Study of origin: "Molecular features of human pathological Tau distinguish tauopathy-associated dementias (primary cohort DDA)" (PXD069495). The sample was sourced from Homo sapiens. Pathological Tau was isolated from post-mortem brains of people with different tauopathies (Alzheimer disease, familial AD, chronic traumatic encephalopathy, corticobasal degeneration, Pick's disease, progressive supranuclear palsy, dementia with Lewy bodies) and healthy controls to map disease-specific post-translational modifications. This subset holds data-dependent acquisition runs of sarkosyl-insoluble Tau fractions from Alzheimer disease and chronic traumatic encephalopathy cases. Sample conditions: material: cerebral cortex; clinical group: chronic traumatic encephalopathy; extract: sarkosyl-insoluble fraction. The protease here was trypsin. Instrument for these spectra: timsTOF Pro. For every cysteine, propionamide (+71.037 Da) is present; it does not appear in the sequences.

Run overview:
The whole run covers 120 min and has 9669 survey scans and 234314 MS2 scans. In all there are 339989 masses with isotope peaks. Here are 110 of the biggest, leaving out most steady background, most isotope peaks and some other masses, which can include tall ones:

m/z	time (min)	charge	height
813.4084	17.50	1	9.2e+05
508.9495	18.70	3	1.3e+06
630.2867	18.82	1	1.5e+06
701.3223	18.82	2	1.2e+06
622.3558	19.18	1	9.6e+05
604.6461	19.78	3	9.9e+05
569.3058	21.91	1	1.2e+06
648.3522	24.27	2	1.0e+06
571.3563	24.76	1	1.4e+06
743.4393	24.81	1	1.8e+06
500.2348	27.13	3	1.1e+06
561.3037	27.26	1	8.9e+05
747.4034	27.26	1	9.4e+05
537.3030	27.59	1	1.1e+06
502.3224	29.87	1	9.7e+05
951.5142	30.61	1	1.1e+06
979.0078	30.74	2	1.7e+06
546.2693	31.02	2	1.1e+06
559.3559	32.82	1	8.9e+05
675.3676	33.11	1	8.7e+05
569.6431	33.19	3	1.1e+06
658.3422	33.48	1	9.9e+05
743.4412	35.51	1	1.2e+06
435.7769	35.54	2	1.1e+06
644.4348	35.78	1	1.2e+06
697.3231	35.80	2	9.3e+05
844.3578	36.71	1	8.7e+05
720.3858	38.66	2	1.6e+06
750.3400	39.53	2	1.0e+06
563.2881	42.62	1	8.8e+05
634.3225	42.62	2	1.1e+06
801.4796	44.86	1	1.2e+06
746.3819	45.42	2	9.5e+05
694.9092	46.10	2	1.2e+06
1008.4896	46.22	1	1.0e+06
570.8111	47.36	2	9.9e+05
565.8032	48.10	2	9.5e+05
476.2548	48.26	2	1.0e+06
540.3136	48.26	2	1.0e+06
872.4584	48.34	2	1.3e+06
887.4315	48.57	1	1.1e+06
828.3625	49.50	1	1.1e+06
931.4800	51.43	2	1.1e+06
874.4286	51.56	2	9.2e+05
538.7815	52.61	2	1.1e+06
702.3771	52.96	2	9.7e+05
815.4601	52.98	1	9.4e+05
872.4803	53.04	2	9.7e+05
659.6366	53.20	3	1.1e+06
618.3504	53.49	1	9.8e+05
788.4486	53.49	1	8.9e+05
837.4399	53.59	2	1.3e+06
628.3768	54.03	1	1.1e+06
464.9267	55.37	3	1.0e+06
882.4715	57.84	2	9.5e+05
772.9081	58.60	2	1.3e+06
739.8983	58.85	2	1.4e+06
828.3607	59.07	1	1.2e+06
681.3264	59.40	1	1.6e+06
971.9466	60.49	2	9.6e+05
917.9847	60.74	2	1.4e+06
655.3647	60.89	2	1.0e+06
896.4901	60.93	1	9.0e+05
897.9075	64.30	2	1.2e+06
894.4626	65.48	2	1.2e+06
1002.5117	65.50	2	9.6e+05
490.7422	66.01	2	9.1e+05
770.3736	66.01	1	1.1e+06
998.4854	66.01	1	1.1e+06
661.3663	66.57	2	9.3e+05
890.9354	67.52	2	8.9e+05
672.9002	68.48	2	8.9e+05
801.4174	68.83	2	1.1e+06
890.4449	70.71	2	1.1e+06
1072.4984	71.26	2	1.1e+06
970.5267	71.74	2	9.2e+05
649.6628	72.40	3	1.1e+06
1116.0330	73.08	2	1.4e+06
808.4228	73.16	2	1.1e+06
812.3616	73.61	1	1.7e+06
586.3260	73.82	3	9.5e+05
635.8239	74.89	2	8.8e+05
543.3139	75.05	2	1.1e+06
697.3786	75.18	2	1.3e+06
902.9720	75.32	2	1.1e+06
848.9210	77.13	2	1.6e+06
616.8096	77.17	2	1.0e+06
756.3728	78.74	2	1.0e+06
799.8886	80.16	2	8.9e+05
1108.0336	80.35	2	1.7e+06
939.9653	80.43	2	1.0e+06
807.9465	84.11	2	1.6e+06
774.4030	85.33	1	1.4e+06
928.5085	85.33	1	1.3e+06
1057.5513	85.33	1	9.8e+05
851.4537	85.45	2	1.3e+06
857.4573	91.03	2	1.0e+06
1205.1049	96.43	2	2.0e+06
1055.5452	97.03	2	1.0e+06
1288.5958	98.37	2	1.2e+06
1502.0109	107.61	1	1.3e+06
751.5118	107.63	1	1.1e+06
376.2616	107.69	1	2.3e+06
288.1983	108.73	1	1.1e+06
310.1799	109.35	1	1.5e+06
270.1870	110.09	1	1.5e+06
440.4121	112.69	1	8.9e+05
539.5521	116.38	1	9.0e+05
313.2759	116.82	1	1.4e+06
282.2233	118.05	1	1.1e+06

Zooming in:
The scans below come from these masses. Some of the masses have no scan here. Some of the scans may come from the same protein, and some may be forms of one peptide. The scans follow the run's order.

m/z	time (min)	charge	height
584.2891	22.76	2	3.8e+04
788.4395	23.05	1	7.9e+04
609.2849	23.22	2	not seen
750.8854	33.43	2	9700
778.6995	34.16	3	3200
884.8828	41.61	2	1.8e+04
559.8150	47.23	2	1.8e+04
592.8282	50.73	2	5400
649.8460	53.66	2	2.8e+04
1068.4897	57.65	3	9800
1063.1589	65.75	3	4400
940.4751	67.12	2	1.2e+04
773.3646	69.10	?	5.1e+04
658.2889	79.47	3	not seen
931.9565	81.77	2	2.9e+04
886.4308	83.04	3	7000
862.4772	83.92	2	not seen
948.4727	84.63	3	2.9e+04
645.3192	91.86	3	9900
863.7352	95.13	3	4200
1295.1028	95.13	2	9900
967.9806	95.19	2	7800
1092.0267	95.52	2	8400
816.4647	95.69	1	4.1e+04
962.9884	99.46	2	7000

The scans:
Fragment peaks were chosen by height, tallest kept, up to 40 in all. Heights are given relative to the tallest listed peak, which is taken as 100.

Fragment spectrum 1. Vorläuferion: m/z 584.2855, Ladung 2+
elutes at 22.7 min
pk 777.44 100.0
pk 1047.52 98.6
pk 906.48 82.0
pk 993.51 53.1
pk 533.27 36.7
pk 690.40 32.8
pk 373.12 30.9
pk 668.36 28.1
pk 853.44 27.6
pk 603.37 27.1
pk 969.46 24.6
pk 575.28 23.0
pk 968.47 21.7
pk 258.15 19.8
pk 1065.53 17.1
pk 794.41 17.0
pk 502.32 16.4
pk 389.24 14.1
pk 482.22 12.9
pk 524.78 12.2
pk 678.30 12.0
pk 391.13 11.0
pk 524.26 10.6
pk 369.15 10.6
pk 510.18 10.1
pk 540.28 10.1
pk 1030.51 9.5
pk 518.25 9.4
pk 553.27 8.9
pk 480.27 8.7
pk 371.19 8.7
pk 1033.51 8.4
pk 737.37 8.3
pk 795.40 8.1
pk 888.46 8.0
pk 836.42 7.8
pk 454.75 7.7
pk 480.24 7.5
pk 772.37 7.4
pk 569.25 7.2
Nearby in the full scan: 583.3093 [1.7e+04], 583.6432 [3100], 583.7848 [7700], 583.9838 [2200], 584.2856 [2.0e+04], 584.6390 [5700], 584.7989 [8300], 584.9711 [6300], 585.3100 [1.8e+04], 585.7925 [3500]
Likeliest peptide: CSESSTLLEK (high, 99%)
Interpreted peaks: 258.15 is y_2-H2O | 373.12 is b_3-H2O | 389.24 is y_3 | 391.13 is b_3 | 502.32 is y_4 | 575.28 is p-H2O++ | 603.37 is y_5 | 690.40 is y_6 | 777.44 is y_7 | 888.46 is y_8-H2O | 906.48 is y_8 | 993.51 is y_9

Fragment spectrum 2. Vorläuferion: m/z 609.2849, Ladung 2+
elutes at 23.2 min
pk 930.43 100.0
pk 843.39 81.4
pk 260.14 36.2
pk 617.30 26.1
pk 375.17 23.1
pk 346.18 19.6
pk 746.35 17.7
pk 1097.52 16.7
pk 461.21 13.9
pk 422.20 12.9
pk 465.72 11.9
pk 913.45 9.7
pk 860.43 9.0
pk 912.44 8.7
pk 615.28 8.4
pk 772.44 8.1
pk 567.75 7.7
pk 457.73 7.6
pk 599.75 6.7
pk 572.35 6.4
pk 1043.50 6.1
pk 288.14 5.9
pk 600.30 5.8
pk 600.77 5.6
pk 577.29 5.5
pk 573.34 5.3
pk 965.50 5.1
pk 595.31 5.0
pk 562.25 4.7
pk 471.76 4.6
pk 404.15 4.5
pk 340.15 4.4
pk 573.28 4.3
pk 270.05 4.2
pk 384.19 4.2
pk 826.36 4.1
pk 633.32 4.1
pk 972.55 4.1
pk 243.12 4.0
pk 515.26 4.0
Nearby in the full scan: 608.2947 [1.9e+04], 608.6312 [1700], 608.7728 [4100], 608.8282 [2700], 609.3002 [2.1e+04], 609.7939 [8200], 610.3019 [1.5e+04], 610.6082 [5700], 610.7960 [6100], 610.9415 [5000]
Likeliest peptide: CISPEGVN[Deamidated]GNR (high, 99%)
Interpreted peaks: 260.14 is a_2 | 288.14 is b_2 | 346.18 is y_3 | 375.17 is b_3 | 422.20 is y_8++ | 461.21 is y_4 | 465.72 is y_9++ | 600.77 is p-NH3++ | 617.30 is y_6 | 746.35 is y_7 | 826.36 is y_8-NH3 | 843.39 is y_8 | 930.43 is y_9 | 1043.50 is y_10

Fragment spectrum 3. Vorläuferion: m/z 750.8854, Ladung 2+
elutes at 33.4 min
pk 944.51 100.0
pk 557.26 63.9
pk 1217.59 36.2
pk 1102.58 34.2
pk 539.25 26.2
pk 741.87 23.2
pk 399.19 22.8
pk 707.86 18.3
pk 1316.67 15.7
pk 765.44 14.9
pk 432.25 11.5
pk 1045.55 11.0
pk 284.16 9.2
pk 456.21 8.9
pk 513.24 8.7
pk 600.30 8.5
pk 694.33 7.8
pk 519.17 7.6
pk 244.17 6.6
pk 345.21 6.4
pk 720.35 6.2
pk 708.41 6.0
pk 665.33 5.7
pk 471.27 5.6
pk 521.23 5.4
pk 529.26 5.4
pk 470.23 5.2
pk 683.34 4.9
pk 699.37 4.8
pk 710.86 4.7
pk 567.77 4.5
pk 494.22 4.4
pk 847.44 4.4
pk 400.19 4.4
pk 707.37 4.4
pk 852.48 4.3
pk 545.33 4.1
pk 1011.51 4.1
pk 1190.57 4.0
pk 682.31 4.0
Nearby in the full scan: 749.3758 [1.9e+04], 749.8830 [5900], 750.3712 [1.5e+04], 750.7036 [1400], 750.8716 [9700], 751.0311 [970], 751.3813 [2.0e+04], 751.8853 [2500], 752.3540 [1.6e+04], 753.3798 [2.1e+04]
Likeliest peptide: SPVN[Deamidated]GTPSSQLSTPK (high, 99%)
Interpreted peaks: 244.17 is y_2 | 284.16 is b_3 | 345.21 is y_3 | 399.19 is b_4 | 432.25 is y_4 | 456.21 is b_5 | 470.23 is int PVN[Deamidated]GT | 529.26 is a_6 | 539.25 is b_6-H2O | 545.33 is y_5 | 557.26 is b_6 | 600.30 is y_12-H2O++ | 707.37 is y_14++ | 741.87 is p-H2O++ | 847.44 is y_8 | 944.51 is y_9 | 1045.55 is y_10 | 1102.58 is y_11 | 1217.59 is y_12 | 1316.67 is y_13

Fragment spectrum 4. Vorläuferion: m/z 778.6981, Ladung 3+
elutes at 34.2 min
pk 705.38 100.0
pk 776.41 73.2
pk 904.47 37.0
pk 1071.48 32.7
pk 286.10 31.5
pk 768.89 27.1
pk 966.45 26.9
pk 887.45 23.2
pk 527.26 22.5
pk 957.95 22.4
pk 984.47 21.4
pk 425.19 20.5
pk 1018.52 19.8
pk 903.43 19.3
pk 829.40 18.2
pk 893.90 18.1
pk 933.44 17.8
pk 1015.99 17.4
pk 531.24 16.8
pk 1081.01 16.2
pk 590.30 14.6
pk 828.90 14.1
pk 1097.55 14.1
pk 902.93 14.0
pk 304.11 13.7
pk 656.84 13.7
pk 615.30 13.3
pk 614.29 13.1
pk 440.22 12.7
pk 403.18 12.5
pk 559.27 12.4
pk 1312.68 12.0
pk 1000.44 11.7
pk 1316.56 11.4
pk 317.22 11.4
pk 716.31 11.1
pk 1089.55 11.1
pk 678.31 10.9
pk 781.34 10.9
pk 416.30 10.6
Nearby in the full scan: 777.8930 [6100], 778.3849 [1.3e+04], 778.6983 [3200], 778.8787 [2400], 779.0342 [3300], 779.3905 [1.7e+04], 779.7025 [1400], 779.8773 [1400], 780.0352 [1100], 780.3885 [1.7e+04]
Likeliest peptide: SSEVQFGHAGACANQASETAVAK (high, 99%)
Interpreted peaks: 286.10 is b_3-H2O | 304.11 is b_3 | 317.22 is y_3 | 403.18 is b_4 | 531.24 is b_5 | 678.31 is b_6 | 705.38 is y_7 | 776.41 is y_8 | 828.90 is y_17++ | 829.40 is y_17++ M+1 | 887.45 is y_9-NH3 | 893.90 is y_18-NH3++ | 904.47 is y_9 | 957.95 is y_19-NH3++ | 966.45 is y_19++ | 1000.44 is b_10 | 1015.99 is y_20++ | 1018.52 is y_10 | 1071.48 is b_11 | 1089.55 is y_11 | 1316.56 is b_13

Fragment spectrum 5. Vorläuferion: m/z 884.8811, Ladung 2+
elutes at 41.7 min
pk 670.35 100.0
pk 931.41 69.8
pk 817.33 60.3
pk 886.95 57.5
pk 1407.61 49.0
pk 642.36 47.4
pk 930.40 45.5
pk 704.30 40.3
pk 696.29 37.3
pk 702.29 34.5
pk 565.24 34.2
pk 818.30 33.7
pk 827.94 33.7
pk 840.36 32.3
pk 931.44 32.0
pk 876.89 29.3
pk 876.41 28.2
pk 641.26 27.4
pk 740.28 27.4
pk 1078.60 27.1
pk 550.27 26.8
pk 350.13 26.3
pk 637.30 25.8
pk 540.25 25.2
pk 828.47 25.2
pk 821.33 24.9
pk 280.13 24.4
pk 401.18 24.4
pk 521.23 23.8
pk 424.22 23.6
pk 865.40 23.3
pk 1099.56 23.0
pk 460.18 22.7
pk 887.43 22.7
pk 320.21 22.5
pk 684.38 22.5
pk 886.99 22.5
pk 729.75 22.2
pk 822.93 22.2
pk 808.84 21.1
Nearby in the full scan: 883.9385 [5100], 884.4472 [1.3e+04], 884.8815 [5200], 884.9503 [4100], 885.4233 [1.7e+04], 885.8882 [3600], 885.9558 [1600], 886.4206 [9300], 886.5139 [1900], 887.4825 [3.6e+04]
Likeliest peptide: YAQDDFVLDHSECR (fairly high, 90%)
Interpreted peaks: 460.18 is b_4-H2O | 565.24 is y_4 | 637.30 is y_10-H2O++ | 702.29 is y_5 | 740.28 is b_6 | 817.33 is y_6 | 821.33 is b_7-H2O | 930.40 is y_7

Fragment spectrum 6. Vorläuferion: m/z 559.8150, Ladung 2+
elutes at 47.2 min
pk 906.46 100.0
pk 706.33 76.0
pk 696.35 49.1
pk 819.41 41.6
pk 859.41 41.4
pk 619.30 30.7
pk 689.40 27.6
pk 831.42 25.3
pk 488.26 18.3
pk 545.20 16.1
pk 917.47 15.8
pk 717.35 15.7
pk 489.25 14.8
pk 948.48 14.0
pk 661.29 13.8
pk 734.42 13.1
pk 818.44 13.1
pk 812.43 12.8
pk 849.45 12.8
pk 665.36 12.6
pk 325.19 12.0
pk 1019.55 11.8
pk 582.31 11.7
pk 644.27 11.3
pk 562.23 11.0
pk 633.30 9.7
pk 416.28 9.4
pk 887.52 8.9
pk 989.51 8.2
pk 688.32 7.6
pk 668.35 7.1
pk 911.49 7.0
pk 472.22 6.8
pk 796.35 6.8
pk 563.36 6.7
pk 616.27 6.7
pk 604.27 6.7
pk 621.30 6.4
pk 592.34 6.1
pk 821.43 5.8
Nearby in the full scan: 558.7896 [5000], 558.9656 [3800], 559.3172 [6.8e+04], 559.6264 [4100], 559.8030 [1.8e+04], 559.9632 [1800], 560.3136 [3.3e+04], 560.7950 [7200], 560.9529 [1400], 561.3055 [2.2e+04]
Likeliest peptide: VIGDGNFAVVK (fairly high, 95%)
Interpreted peaks: 416.28 is y_4 | 563.36 is y_5 | 734.42 is y_7 | 849.45 is y_8 | 906.46 is y_9 | 1019.55 is y_10

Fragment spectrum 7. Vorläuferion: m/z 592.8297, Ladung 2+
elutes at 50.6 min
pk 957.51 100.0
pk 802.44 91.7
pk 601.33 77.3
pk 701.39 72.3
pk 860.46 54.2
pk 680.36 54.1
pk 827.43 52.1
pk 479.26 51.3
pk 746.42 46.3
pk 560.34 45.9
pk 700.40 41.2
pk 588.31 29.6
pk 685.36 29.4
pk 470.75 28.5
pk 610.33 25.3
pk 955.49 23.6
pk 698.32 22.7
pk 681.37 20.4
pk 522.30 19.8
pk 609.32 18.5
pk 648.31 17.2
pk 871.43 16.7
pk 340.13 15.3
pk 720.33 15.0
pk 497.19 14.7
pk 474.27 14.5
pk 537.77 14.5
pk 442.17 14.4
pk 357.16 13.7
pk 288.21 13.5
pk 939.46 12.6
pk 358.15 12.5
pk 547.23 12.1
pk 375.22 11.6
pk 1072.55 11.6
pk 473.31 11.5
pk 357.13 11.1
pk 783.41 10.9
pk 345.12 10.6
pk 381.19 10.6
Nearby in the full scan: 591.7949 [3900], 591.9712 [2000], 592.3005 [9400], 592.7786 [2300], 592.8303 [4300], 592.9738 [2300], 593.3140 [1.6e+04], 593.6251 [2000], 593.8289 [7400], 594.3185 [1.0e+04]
Likeliest peptide: INPNWSVNIK (high, 99%)
Interpreted peaks: 470.75 is y_8-NH3++ | 473.31 is y_4 | 479.26 is y_8++ | 560.34 is y_5 | 698.32 is int PNWSVN | 746.42 is y_6 | 860.46 is y_7 | 957.51 is y_8

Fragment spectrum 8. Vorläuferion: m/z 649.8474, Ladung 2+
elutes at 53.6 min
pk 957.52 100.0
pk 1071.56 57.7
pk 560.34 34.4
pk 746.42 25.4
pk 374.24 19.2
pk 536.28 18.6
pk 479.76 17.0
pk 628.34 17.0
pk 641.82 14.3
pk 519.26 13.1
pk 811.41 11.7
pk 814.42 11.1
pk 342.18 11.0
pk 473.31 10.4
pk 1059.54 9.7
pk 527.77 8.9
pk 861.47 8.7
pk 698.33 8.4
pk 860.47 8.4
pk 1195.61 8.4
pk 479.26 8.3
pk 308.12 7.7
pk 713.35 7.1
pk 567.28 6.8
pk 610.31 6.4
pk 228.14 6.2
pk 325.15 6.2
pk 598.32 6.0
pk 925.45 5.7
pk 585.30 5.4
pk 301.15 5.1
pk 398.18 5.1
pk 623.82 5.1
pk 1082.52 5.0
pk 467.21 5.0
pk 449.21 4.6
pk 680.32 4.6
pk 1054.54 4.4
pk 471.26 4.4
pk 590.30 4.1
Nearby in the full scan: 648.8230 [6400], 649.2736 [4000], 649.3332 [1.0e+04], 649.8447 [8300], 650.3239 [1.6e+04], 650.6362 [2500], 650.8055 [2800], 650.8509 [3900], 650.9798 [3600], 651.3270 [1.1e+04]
Against scan 7, this peptide measures about 114.04 Da heavier. Recurring here: that scan's y_4, y_5, y_6, y_7, y_8 and y_8++.
Likeliest peptide: NINPNWSVNIK (high, 99%)
Interpreted peaks: 228.14 is b_2 | 301.15 is int SVN | 325.15 is b_3-NH3 | 342.18 is b_3 | 374.24 is y_3 | 398.18 is int PNW | 473.31 is y_4 | 479.26 is y_8++ | 527.77 is y_9-NH3++ | 536.28 is y_9++ | 560.34 is y_5 | 698.33 is int PNWSVN | 746.42 is y_6 | 860.47 is y_7 | 861.47 is y_7 M+1 | 925.45 is b_8 | 957.52 is y_8 | 1054.54 is y_9-NH3 | 1071.56 is y_9

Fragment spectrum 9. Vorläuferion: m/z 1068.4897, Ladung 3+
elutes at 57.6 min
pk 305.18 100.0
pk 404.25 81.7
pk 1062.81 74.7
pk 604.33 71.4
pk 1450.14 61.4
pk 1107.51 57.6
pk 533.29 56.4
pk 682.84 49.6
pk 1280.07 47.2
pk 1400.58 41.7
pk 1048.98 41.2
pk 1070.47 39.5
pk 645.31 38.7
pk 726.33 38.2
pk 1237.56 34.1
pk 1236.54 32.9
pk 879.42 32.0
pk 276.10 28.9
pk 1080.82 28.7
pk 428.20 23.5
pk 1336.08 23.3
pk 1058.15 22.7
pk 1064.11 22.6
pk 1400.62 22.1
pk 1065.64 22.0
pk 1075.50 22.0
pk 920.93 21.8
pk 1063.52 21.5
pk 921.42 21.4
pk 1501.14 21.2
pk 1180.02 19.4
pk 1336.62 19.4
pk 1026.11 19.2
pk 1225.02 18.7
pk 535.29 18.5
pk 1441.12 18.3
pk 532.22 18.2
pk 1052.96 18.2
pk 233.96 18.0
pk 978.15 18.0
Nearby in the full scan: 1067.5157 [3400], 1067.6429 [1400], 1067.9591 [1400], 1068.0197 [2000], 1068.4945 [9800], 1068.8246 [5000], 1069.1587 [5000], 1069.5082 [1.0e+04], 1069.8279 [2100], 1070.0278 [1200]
Likeliest peptide: CTAGQILSHPWVSDDASQENNM[Oxidation]QAEVTGK (fairly high, 90%)
Interpreted peaks: 276.10 is b_2 | 305.18 is y_3 | 404.25 is y_4 | 532.22 is b_5 | 533.29 is y_5 | 604.33 is y_6 | 645.31 is b_6 | 682.84 is b_12++ | 726.33 is y_13++ | 879.42 is y_8 | 1048.98 is b_19++ | 1062.81 is p-NH3+++ | 1107.51 is y_10 | 1180.02 is y_21++ | 1236.54 is y_11 | 1280.07 is y_23++ | 1336.08 is b_24++ | 1336.62 is y_24++ | 1400.62 is b_25++ | 1441.12 is b_26-H2O++ | 1450.14 is b_26++

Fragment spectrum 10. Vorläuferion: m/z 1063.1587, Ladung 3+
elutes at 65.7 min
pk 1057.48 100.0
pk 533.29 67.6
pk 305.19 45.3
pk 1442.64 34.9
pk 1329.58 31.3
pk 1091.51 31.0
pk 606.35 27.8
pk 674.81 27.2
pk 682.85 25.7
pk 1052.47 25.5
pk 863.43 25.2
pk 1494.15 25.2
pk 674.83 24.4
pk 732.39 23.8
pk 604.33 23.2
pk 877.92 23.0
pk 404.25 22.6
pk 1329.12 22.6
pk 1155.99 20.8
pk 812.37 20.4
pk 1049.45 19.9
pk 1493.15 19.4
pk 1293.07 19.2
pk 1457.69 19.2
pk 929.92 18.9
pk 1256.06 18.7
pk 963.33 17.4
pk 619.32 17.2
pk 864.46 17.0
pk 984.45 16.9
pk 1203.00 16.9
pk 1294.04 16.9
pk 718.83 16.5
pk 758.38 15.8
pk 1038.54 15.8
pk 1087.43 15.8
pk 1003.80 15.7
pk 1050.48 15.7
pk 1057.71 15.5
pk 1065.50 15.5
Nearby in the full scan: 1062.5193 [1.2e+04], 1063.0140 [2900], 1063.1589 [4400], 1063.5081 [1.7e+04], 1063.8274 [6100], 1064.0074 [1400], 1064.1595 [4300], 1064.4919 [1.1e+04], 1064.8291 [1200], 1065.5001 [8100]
Relative to scan 9, this peptide measures about 15.99 Da lighter. Recurring here: that scan's b_12++, y_3, y_4, y_5 and y_6. Moved by the same mass: that scan's y_8 to 863.43, y_10 to 1091.51.
Likeliest peptide: CTAGQILSHPWVSDDASQENNMQAEVTGK (fairly high, 90%)
Interpreted peaks: 305.19 is y_3 | 404.25 is y_4 | 533.29 is y_5 | 604.33 is y_6 | 674.81 is y_12++ | 682.85 is b_12++ | 732.39 is y_7 | 758.38 is b_7 | 863.43 is y_8 | 984.45 is b_18++ | 1057.48 is p-NH3+++ | 1091.51 is y_10

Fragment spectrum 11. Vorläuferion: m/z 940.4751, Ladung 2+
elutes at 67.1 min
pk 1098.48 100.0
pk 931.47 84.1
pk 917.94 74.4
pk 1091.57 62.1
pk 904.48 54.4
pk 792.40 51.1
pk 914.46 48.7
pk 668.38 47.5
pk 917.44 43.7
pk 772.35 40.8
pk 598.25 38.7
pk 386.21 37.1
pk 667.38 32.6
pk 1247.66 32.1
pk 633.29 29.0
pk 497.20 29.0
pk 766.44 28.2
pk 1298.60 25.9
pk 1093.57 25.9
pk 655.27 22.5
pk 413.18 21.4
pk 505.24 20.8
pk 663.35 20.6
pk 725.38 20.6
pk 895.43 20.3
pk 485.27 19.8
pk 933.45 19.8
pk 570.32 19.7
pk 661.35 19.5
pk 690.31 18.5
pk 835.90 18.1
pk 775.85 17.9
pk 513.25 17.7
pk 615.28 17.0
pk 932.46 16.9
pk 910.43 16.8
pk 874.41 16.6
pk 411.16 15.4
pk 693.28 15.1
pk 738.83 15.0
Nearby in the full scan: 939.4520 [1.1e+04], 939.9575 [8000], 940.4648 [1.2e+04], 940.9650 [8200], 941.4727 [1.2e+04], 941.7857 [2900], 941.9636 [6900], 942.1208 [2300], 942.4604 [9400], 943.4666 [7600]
Likeliest peptide: QNSTTTGVSVIMNTALDK (fairly high, 90%)
Interpreted peaks: 413.18 is b_4-H2O | 615.28 is b_6-H2O | 633.29 is b_6 | 661.35 is y_6 | 690.31 is b_7 | 725.38 is y_14++ | 772.35 is b_8-NH3 | 792.40 is y_7 | 931.47 is p-H2O++ | 1091.57 is y_10 | 1247.66 is y_12

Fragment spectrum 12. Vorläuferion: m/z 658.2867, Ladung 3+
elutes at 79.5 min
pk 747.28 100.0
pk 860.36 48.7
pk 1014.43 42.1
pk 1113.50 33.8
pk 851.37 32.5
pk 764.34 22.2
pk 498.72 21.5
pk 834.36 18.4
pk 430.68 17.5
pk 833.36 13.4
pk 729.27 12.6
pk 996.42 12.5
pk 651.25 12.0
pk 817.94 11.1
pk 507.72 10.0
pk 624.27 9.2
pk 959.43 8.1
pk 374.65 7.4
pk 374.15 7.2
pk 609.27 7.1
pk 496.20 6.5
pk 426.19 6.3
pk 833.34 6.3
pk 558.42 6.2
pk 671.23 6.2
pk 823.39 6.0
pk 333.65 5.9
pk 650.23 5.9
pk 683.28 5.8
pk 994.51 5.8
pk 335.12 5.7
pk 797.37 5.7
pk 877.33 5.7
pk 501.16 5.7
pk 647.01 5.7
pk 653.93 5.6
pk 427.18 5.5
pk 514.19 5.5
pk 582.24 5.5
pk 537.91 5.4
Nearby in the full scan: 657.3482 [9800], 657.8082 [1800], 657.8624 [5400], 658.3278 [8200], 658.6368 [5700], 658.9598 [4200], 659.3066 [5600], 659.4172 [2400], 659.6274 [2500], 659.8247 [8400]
Likeliest peptide: HPWDDISYVLPEHM[Oxidation]SM (low, 50%); HPWDDISYVLPEHMSM[Oxidation] (very low, 35%)
These differ only in where the modification sits.
Interpreted peaks (top candidate): 374.15 is y_6++ | 426.19 is b_7++ | 430.68 is y_7++ | 498.72 is b_8-H2O++ | 507.72 is b_8++ | 514.19 is int PWDD | 650.23 is y_5 | 651.25 is b_5 | 683.28 is y_6-CH4SO | 729.27 is y_6-H2O | 747.28 is y_6 | 764.34 is b_6 | 833.36 is b_7-H2O | 851.37 is b_7 | 860.36 is y_7 | 959.43 is y_8 | 996.42 is b_8-H2O | 1014.43 is b_8 | 1113.50 is b_9

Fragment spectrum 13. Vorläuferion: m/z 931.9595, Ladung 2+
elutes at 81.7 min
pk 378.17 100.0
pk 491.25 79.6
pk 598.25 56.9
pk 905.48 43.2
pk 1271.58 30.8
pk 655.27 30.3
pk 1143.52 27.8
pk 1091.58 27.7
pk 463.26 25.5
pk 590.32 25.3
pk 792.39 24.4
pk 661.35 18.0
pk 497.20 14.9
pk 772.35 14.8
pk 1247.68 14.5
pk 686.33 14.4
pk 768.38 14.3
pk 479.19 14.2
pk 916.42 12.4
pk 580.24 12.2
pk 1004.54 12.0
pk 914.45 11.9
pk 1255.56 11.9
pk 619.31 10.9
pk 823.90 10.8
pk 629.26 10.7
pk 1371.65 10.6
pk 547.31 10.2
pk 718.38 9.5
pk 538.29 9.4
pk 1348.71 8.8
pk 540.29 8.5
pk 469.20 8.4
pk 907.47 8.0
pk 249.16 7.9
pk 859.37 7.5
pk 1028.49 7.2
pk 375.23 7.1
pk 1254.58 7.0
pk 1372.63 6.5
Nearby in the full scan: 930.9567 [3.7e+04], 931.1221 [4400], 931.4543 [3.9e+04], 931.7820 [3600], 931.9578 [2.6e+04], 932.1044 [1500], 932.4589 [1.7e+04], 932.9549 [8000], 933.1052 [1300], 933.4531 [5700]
Compared with scan 11, this peptide measures about 17.03 Da lighter. Shared peaks include scan 11's y_6, y_7, y_10 and y_12.
Likeliest peptide: [Gln->pyro-Glu]-QNSTTTGVSVIMNTALDK (high, 99%)
Interpreted peaks: 375.23 is y_3 | 497.20 is b_5-H2O | 547.31 is y_5 | 598.25 is b_6-H2O | 655.27 is b_7-H2O | 661.35 is y_6 | 772.35 is b_8 | 792.39 is y_7 | 859.37 is b_9 | 905.48 is y_8 | 1004.54 is y_9 | 1091.58 is y_10 | 1247.68 is y_12 | 1348.71 is y_13
Another precursor seems to contribute: DVYIVQDLM[Oxidation]ETDLYK [z=2] - 378.17 is b_3 | 491.25 is b_4 | 538.29 is y_4 | 590.32 is b_5 | 718.38 is b_6 | 768.38 is y_6 | 1143.52 is y_9 | 1271.58 is y_10

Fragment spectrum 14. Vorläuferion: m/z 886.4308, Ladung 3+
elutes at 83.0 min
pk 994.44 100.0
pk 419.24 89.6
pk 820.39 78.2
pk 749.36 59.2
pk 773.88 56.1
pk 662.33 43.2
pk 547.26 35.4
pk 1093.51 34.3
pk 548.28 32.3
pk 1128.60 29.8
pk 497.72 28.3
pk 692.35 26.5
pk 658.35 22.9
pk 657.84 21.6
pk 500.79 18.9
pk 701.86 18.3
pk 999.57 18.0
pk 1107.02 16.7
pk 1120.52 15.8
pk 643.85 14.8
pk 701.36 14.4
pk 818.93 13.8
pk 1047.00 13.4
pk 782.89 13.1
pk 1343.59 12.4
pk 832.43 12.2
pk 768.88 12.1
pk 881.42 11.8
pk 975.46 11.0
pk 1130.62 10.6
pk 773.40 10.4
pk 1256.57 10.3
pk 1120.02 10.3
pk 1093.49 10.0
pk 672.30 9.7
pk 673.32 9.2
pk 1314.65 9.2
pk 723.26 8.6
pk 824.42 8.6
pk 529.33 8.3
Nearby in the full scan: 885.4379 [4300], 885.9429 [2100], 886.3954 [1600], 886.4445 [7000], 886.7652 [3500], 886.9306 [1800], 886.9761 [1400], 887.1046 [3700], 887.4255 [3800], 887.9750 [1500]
Likeliest peptide: KVTSLDELLEGESYVCASNEPFR (high, 99%)
Interpreted peaks: 419.24 is y_3 | 497.72 is y_8++ | 529.33 is b_5 | 547.26 is y_9++ | 548.28 is y_4 | 657.84 is b_12++ | 658.35 is b_12++ M+1 | 662.33 is y_5 | 672.30 is y_11++ | 692.35 is b_13-H2O++ | 701.36 is b_13++ | 701.86 is b_13++ M+1 | 749.36 is y_6 | 773.40 is b_7 | 773.88 is b_14-H2O++ | 782.89 is b_14++ | 820.39 is y_7 | 832.43 is b_15++ | 994.44 is y_8 | 999.57 is b_9 | 1047.00 is b_19-NH3++ | 1093.51 is y_9 | 1120.02 is b_20++ | 1120.52 is b_20++ M+1 | 1128.60 is b_10 | 1256.57 is y_10 | 1343.59 is y_11

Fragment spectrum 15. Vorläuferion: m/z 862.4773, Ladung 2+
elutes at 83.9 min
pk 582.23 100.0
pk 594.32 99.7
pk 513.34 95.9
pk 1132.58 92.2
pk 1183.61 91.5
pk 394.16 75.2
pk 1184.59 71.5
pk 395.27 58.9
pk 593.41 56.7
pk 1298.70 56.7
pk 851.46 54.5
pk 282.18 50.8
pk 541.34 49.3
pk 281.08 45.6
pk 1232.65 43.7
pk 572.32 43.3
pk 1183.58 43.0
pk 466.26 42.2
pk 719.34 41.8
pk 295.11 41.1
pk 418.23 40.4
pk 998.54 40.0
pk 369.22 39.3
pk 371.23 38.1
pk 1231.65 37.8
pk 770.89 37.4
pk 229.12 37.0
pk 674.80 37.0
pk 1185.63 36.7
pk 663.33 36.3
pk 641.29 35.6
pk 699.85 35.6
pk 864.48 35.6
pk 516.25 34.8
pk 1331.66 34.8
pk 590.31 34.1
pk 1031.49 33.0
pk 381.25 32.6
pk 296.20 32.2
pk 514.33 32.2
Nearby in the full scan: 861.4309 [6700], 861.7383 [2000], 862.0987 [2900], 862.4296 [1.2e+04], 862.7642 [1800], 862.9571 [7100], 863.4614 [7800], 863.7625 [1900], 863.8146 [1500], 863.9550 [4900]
Likeliest peptide: IIGGSIANFTNVAATFK (medium, 75%)
Interpreted peaks: 466.26 is y_4 | 513.34 is a_6 | 541.34 is b_6 | 851.46 is y_8 | 998.54 is y_9 | 1183.61 is y_11

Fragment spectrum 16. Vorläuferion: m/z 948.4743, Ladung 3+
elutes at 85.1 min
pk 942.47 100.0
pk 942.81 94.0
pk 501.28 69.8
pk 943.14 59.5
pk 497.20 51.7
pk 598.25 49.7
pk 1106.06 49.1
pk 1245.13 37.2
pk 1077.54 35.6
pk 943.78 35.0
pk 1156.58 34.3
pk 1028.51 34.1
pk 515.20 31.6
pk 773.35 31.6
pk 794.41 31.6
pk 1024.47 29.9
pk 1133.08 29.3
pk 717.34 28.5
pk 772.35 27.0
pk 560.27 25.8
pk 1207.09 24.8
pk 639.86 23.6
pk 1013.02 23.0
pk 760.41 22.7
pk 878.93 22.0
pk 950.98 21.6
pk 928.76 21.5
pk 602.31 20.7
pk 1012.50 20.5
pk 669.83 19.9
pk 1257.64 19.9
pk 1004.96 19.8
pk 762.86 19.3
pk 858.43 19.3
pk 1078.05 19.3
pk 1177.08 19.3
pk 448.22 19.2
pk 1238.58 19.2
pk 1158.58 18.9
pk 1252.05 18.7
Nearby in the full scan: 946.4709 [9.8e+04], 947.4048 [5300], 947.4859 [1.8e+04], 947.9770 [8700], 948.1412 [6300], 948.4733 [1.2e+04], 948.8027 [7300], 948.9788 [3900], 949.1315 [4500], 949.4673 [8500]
Likeliest peptide: QNSTTTGVSVIMNTALDKEGQIFCSK (low, 60%)
Interpreted peaks: 515.20 is b_5-NH3 | 669.83 is y_11++ | 772.35 is b_8-NH3 | 942.47 is p-H2O+++ | 1077.54 is y_19++ | 1106.06 is y_20++ | 1156.58 is y_21++ | 1207.09 is y_22++ | 1257.64 is y_23++

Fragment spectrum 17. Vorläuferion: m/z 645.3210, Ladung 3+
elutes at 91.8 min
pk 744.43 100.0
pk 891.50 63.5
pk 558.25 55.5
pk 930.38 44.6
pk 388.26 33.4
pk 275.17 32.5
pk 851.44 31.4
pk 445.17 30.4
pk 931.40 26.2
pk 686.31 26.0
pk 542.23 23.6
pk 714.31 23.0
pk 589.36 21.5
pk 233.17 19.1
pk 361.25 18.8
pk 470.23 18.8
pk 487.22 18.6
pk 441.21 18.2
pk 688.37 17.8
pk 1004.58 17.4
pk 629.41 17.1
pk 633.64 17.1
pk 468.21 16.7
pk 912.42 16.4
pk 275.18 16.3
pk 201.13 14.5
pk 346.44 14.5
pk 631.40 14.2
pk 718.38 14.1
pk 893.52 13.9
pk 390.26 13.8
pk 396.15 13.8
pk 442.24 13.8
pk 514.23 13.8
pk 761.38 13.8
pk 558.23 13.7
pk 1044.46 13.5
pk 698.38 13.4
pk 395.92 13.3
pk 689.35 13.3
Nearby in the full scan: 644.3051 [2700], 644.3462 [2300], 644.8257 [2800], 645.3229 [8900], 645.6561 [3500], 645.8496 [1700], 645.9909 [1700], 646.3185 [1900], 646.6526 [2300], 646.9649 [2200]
Likeliest peptide: SENNLQEDLFDQILAGK (high, 99%)
Interpreted peaks: 275.17 is y_3 | 388.26 is y_4 | 445.17 is b_4 | 470.23 is int NNLQ | 558.25 is b_5 | 629.41 is y_6 | 686.31 is b_6 | 744.43 is y_7 | 891.50 is y_8 | 930.38 is b_8 | 1004.58 is y_9

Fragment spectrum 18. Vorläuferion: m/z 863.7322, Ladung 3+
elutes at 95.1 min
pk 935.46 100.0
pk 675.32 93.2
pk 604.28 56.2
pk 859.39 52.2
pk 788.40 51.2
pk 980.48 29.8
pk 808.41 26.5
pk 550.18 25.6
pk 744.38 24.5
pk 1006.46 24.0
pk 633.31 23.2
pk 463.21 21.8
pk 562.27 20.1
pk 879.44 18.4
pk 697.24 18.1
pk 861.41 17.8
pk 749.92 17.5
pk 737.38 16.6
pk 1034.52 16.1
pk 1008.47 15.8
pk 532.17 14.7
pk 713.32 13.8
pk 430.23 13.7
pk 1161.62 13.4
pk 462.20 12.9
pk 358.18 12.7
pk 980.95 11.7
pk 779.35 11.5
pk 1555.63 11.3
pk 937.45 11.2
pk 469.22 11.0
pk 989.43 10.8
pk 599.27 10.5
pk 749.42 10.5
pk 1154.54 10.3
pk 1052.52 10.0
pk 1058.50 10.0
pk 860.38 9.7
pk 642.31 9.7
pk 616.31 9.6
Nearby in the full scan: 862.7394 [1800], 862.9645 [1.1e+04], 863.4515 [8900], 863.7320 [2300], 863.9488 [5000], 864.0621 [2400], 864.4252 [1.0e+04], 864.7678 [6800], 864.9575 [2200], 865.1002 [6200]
Likeliest peptide: QVTCLQDFFGDDDVFIACGPEK (fairly high, 90%)
Interpreted peaks: 430.23 is y_4 | 599.27 is b_5-NH3 | 604.28 is y_5 | 616.31 is b_5 | 675.32 is y_6 | 744.38 is b_6 | 788.40 is y_7 | 859.39 is b_7 | 935.46 is y_8 | 989.43 is b_8-NH3 | 1006.46 is b_8 | 1034.52 is y_9 | 1555.63 is b_13

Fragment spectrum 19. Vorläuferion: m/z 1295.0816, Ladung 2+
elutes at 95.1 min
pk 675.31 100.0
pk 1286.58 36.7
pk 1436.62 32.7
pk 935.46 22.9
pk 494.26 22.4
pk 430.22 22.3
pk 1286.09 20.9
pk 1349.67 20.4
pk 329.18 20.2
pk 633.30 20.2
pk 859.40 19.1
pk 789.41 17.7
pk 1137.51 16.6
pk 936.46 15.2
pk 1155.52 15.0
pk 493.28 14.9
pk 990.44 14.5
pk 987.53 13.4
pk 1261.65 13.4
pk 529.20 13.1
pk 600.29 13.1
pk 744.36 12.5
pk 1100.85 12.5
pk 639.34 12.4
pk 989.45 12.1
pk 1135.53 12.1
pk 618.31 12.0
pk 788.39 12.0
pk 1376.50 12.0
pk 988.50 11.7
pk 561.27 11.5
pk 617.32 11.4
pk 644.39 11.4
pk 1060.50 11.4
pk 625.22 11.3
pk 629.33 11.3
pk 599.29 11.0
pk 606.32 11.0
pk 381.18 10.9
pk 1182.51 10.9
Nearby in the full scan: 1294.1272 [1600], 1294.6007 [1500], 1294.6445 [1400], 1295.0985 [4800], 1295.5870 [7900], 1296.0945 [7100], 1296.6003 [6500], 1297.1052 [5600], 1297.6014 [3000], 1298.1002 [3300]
The same neutral mass as scan 18, at another charge and at about the same time. Shared peaks include that scan's b_6, b_7, y_4, y_6, y_7 and y_8.
Likeliest peptide: QVTCLQDFFGDDDVFIACGPEK (fairly high, 90%)
Interpreted peaks: 329.18 is b_3 | 430.22 is y_4 | 599.29 is b_5-NH3 | 675.31 is y_6 | 744.36 is b_6 | 788.39 is y_7 | 859.40 is b_7 | 935.46 is y_8 | 989.45 is b_8-NH3 | 1135.53 is b_9-H2O | 1286.09 is p-H2O++ | 1286.58 is p-NH3++ | 1436.62 is y_13

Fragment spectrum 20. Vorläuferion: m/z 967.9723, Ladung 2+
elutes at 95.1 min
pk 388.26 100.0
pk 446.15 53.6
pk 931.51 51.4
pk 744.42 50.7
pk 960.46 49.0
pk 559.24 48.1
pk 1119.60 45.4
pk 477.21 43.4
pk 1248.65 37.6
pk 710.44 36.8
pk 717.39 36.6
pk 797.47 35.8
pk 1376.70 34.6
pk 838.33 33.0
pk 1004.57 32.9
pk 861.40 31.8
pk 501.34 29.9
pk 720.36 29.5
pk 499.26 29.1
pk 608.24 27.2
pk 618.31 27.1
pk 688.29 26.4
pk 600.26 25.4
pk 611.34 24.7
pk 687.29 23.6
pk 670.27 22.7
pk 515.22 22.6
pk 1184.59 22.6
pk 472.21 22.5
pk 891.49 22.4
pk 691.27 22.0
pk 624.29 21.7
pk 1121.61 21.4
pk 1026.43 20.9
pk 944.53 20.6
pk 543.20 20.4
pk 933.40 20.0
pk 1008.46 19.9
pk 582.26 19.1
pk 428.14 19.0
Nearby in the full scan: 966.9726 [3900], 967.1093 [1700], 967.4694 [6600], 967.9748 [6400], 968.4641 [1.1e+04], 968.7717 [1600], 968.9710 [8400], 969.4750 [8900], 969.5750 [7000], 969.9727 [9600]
Compared with scan 17, this peptide measures about 0.99 Da heavier. The peaks in common include scan 17's y_4, y_7, y_8 and y_9. Moved by the same mass: scan 17's b_4 to 446.15, b_5 to 559.24, b_6 to 687.29.
Likeliest peptide: SENN[Deamidated]LQEDLFDQILAGK (low, 50%); SEN[Deamidated]NLQEDLFDQILAGK (low, 45%)
These differ only in where the modification sits.
Interpreted peaks (top candidate): 388.26 is y_4 | 428.14 is b_4-H2O | 446.15 is b_4 | 501.34 is y_5 | 559.24 is b_5 | 670.27 is b_6-NH3 | 687.29 is b_6 | 744.42 is y_7 | 891.49 is y_8 | 1004.57 is y_9 | 1026.43 is b_9-H2O | 1119.60 is y_10 | 1248.65 is y_11 | 1376.70 is y_12

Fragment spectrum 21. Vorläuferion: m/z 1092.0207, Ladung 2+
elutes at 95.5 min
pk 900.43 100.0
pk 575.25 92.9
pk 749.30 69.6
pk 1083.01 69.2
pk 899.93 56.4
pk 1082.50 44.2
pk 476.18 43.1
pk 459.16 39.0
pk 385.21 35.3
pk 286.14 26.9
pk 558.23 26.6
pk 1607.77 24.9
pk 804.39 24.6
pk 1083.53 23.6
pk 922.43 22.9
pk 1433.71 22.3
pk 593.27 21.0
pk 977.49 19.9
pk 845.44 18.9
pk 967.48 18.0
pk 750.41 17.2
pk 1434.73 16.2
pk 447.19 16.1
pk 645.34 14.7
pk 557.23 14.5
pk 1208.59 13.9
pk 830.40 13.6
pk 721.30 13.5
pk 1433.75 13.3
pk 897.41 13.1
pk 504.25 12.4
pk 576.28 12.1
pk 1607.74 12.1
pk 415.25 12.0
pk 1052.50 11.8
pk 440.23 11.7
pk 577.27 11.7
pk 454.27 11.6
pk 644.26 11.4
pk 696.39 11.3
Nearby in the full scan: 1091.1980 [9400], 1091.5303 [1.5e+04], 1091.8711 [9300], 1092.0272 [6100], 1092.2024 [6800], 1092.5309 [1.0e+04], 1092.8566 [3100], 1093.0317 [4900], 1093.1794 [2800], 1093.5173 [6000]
Likeliest peptide: DAVVPSGGFFPTIGMLSCGEK (low, 60%); QEM[Oxidation]AVCPEQLSEFLDSLR as its M+1 isotope (very low, 10%)
Different peptides fit this precursor.
Interpreted peaks (top candidate): 286.14 is b_3 | 385.21 is b_4 | 593.27 is int PSGGFF | 830.40 is b_9 | 899.93 is y_17++ | 900.43 is y_17++ M+1 | 1083.01 is p-H2O++ | 1083.53 is p-NH3++

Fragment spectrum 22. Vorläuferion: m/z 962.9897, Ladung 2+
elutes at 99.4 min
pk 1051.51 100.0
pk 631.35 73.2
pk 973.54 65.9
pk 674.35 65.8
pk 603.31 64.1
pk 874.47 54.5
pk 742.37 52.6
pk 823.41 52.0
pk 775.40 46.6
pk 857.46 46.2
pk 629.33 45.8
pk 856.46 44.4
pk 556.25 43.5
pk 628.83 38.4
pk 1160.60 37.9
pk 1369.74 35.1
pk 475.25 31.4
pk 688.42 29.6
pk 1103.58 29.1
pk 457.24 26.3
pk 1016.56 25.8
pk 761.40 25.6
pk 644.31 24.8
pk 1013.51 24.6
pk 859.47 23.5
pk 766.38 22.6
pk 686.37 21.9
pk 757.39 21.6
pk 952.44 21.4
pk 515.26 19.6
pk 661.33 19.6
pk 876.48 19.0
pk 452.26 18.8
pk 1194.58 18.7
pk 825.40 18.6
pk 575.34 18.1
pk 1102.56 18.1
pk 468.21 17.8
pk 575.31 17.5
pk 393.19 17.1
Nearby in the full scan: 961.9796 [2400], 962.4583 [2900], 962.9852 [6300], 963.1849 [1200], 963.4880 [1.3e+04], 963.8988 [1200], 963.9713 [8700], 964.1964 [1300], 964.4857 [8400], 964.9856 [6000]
Likeliest peptide: LGDFGLATVVEGPLYTVC (fairly high, 90%)
Interpreted peaks: 556.25 is y_4 | 603.31 is b_6 | 674.35 is b_7 | 757.39 is b_8-H2O | 766.38 is y_6 | 775.40 is b_8 | 823.41 is y_7 | 856.46 is b_9-H2O | 857.46 is b_9-H2O M+1 | 874.47 is b_9 | 952.44 is y_8 | 973.54 is b_10 | 1051.51 is y_9 | 1102.56 is b_11 | 1369.74 is b_14

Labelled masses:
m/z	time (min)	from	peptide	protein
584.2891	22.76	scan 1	CSESSTLLEK	DCLK2
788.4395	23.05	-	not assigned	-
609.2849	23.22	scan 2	CISPEGVN[Deamidated]GNR	DCLK2
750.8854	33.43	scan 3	SPVN[Deamidated]GTPSSQLSTPK	a variant or close relative of DCLK2
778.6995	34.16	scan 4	SSEVQFGHAGACANQASETAVAK	ACLY
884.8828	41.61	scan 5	YAQDDFVLDHSECR	DCLK2
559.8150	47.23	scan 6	VIGDGNFAVVK	DCLK2 (or a close relative)
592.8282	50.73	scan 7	INPNWSVNIK	DCLK2
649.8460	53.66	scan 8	NINPNWSVNIK	DCLK2
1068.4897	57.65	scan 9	CTAGQILSHPWVSDDASQENNM[Oxidation]QAEVTGK	DCLK2
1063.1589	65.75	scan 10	CTAGQILSHPWVSDDASQENNMQAEVTGK	DCLK2
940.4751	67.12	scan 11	QNSTTTGVSVIMNTALDK	DCLK2
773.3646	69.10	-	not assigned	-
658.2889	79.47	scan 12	HPWDDISYVLPEHM[Oxidation]SM (site uncertain)	ACLY
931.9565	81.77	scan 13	[Gln->pyro-Glu]-QNSTTTGVSVIMNTALDK	DCLK2
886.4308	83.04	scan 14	KVTSLDELLEGESYVCASNEPFR	DCLK2
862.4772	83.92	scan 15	IIGGSIANFTNVAATFK (uncertain)	ACLY, if the peptide is right
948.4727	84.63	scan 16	QNSTTTGVSVIMNTALDKEGQIFCSK (uncertain)	DCLK2, if the peptide is right
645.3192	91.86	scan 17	SENNLQEDLFDQILAGK	DCLK2
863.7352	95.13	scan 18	QVTCLQDFFGDDDVFIACGPEK	DCLK2
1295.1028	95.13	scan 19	QVTCLQDFFGDDDVFIACGPEK	DCLK2
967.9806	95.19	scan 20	SENN[Deamidated]LQEDLFDQILAGK (site uncertain)	DCLK2
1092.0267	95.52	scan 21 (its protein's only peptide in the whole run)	DAVVPSGGFFPTIGMLSCGEK (uncertain)	SPRYD3, if the peptide is right (rests on one peptide)
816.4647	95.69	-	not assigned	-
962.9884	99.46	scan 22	LGDFGLATVVEGPLYTVC	DCLK2

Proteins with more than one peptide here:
- Scans 1, 2, 3, 5, 6, 7, 8, 9, 10, 11, 13, 14, 17, 18, 19, 20 and 22: 13 peptides of Serine/threonine-protein kinase DCLK2 (DCLK2, Q8N568) or of its close relatives. Scan 16 may belong here too.
- Scans 4 and 12: 2 peptides of ATP-citrate synthase (ACLY, P53396). These scans cover residues 753-775 and 1086-1101 of its 1101 residues. Scan 15 may belong here too.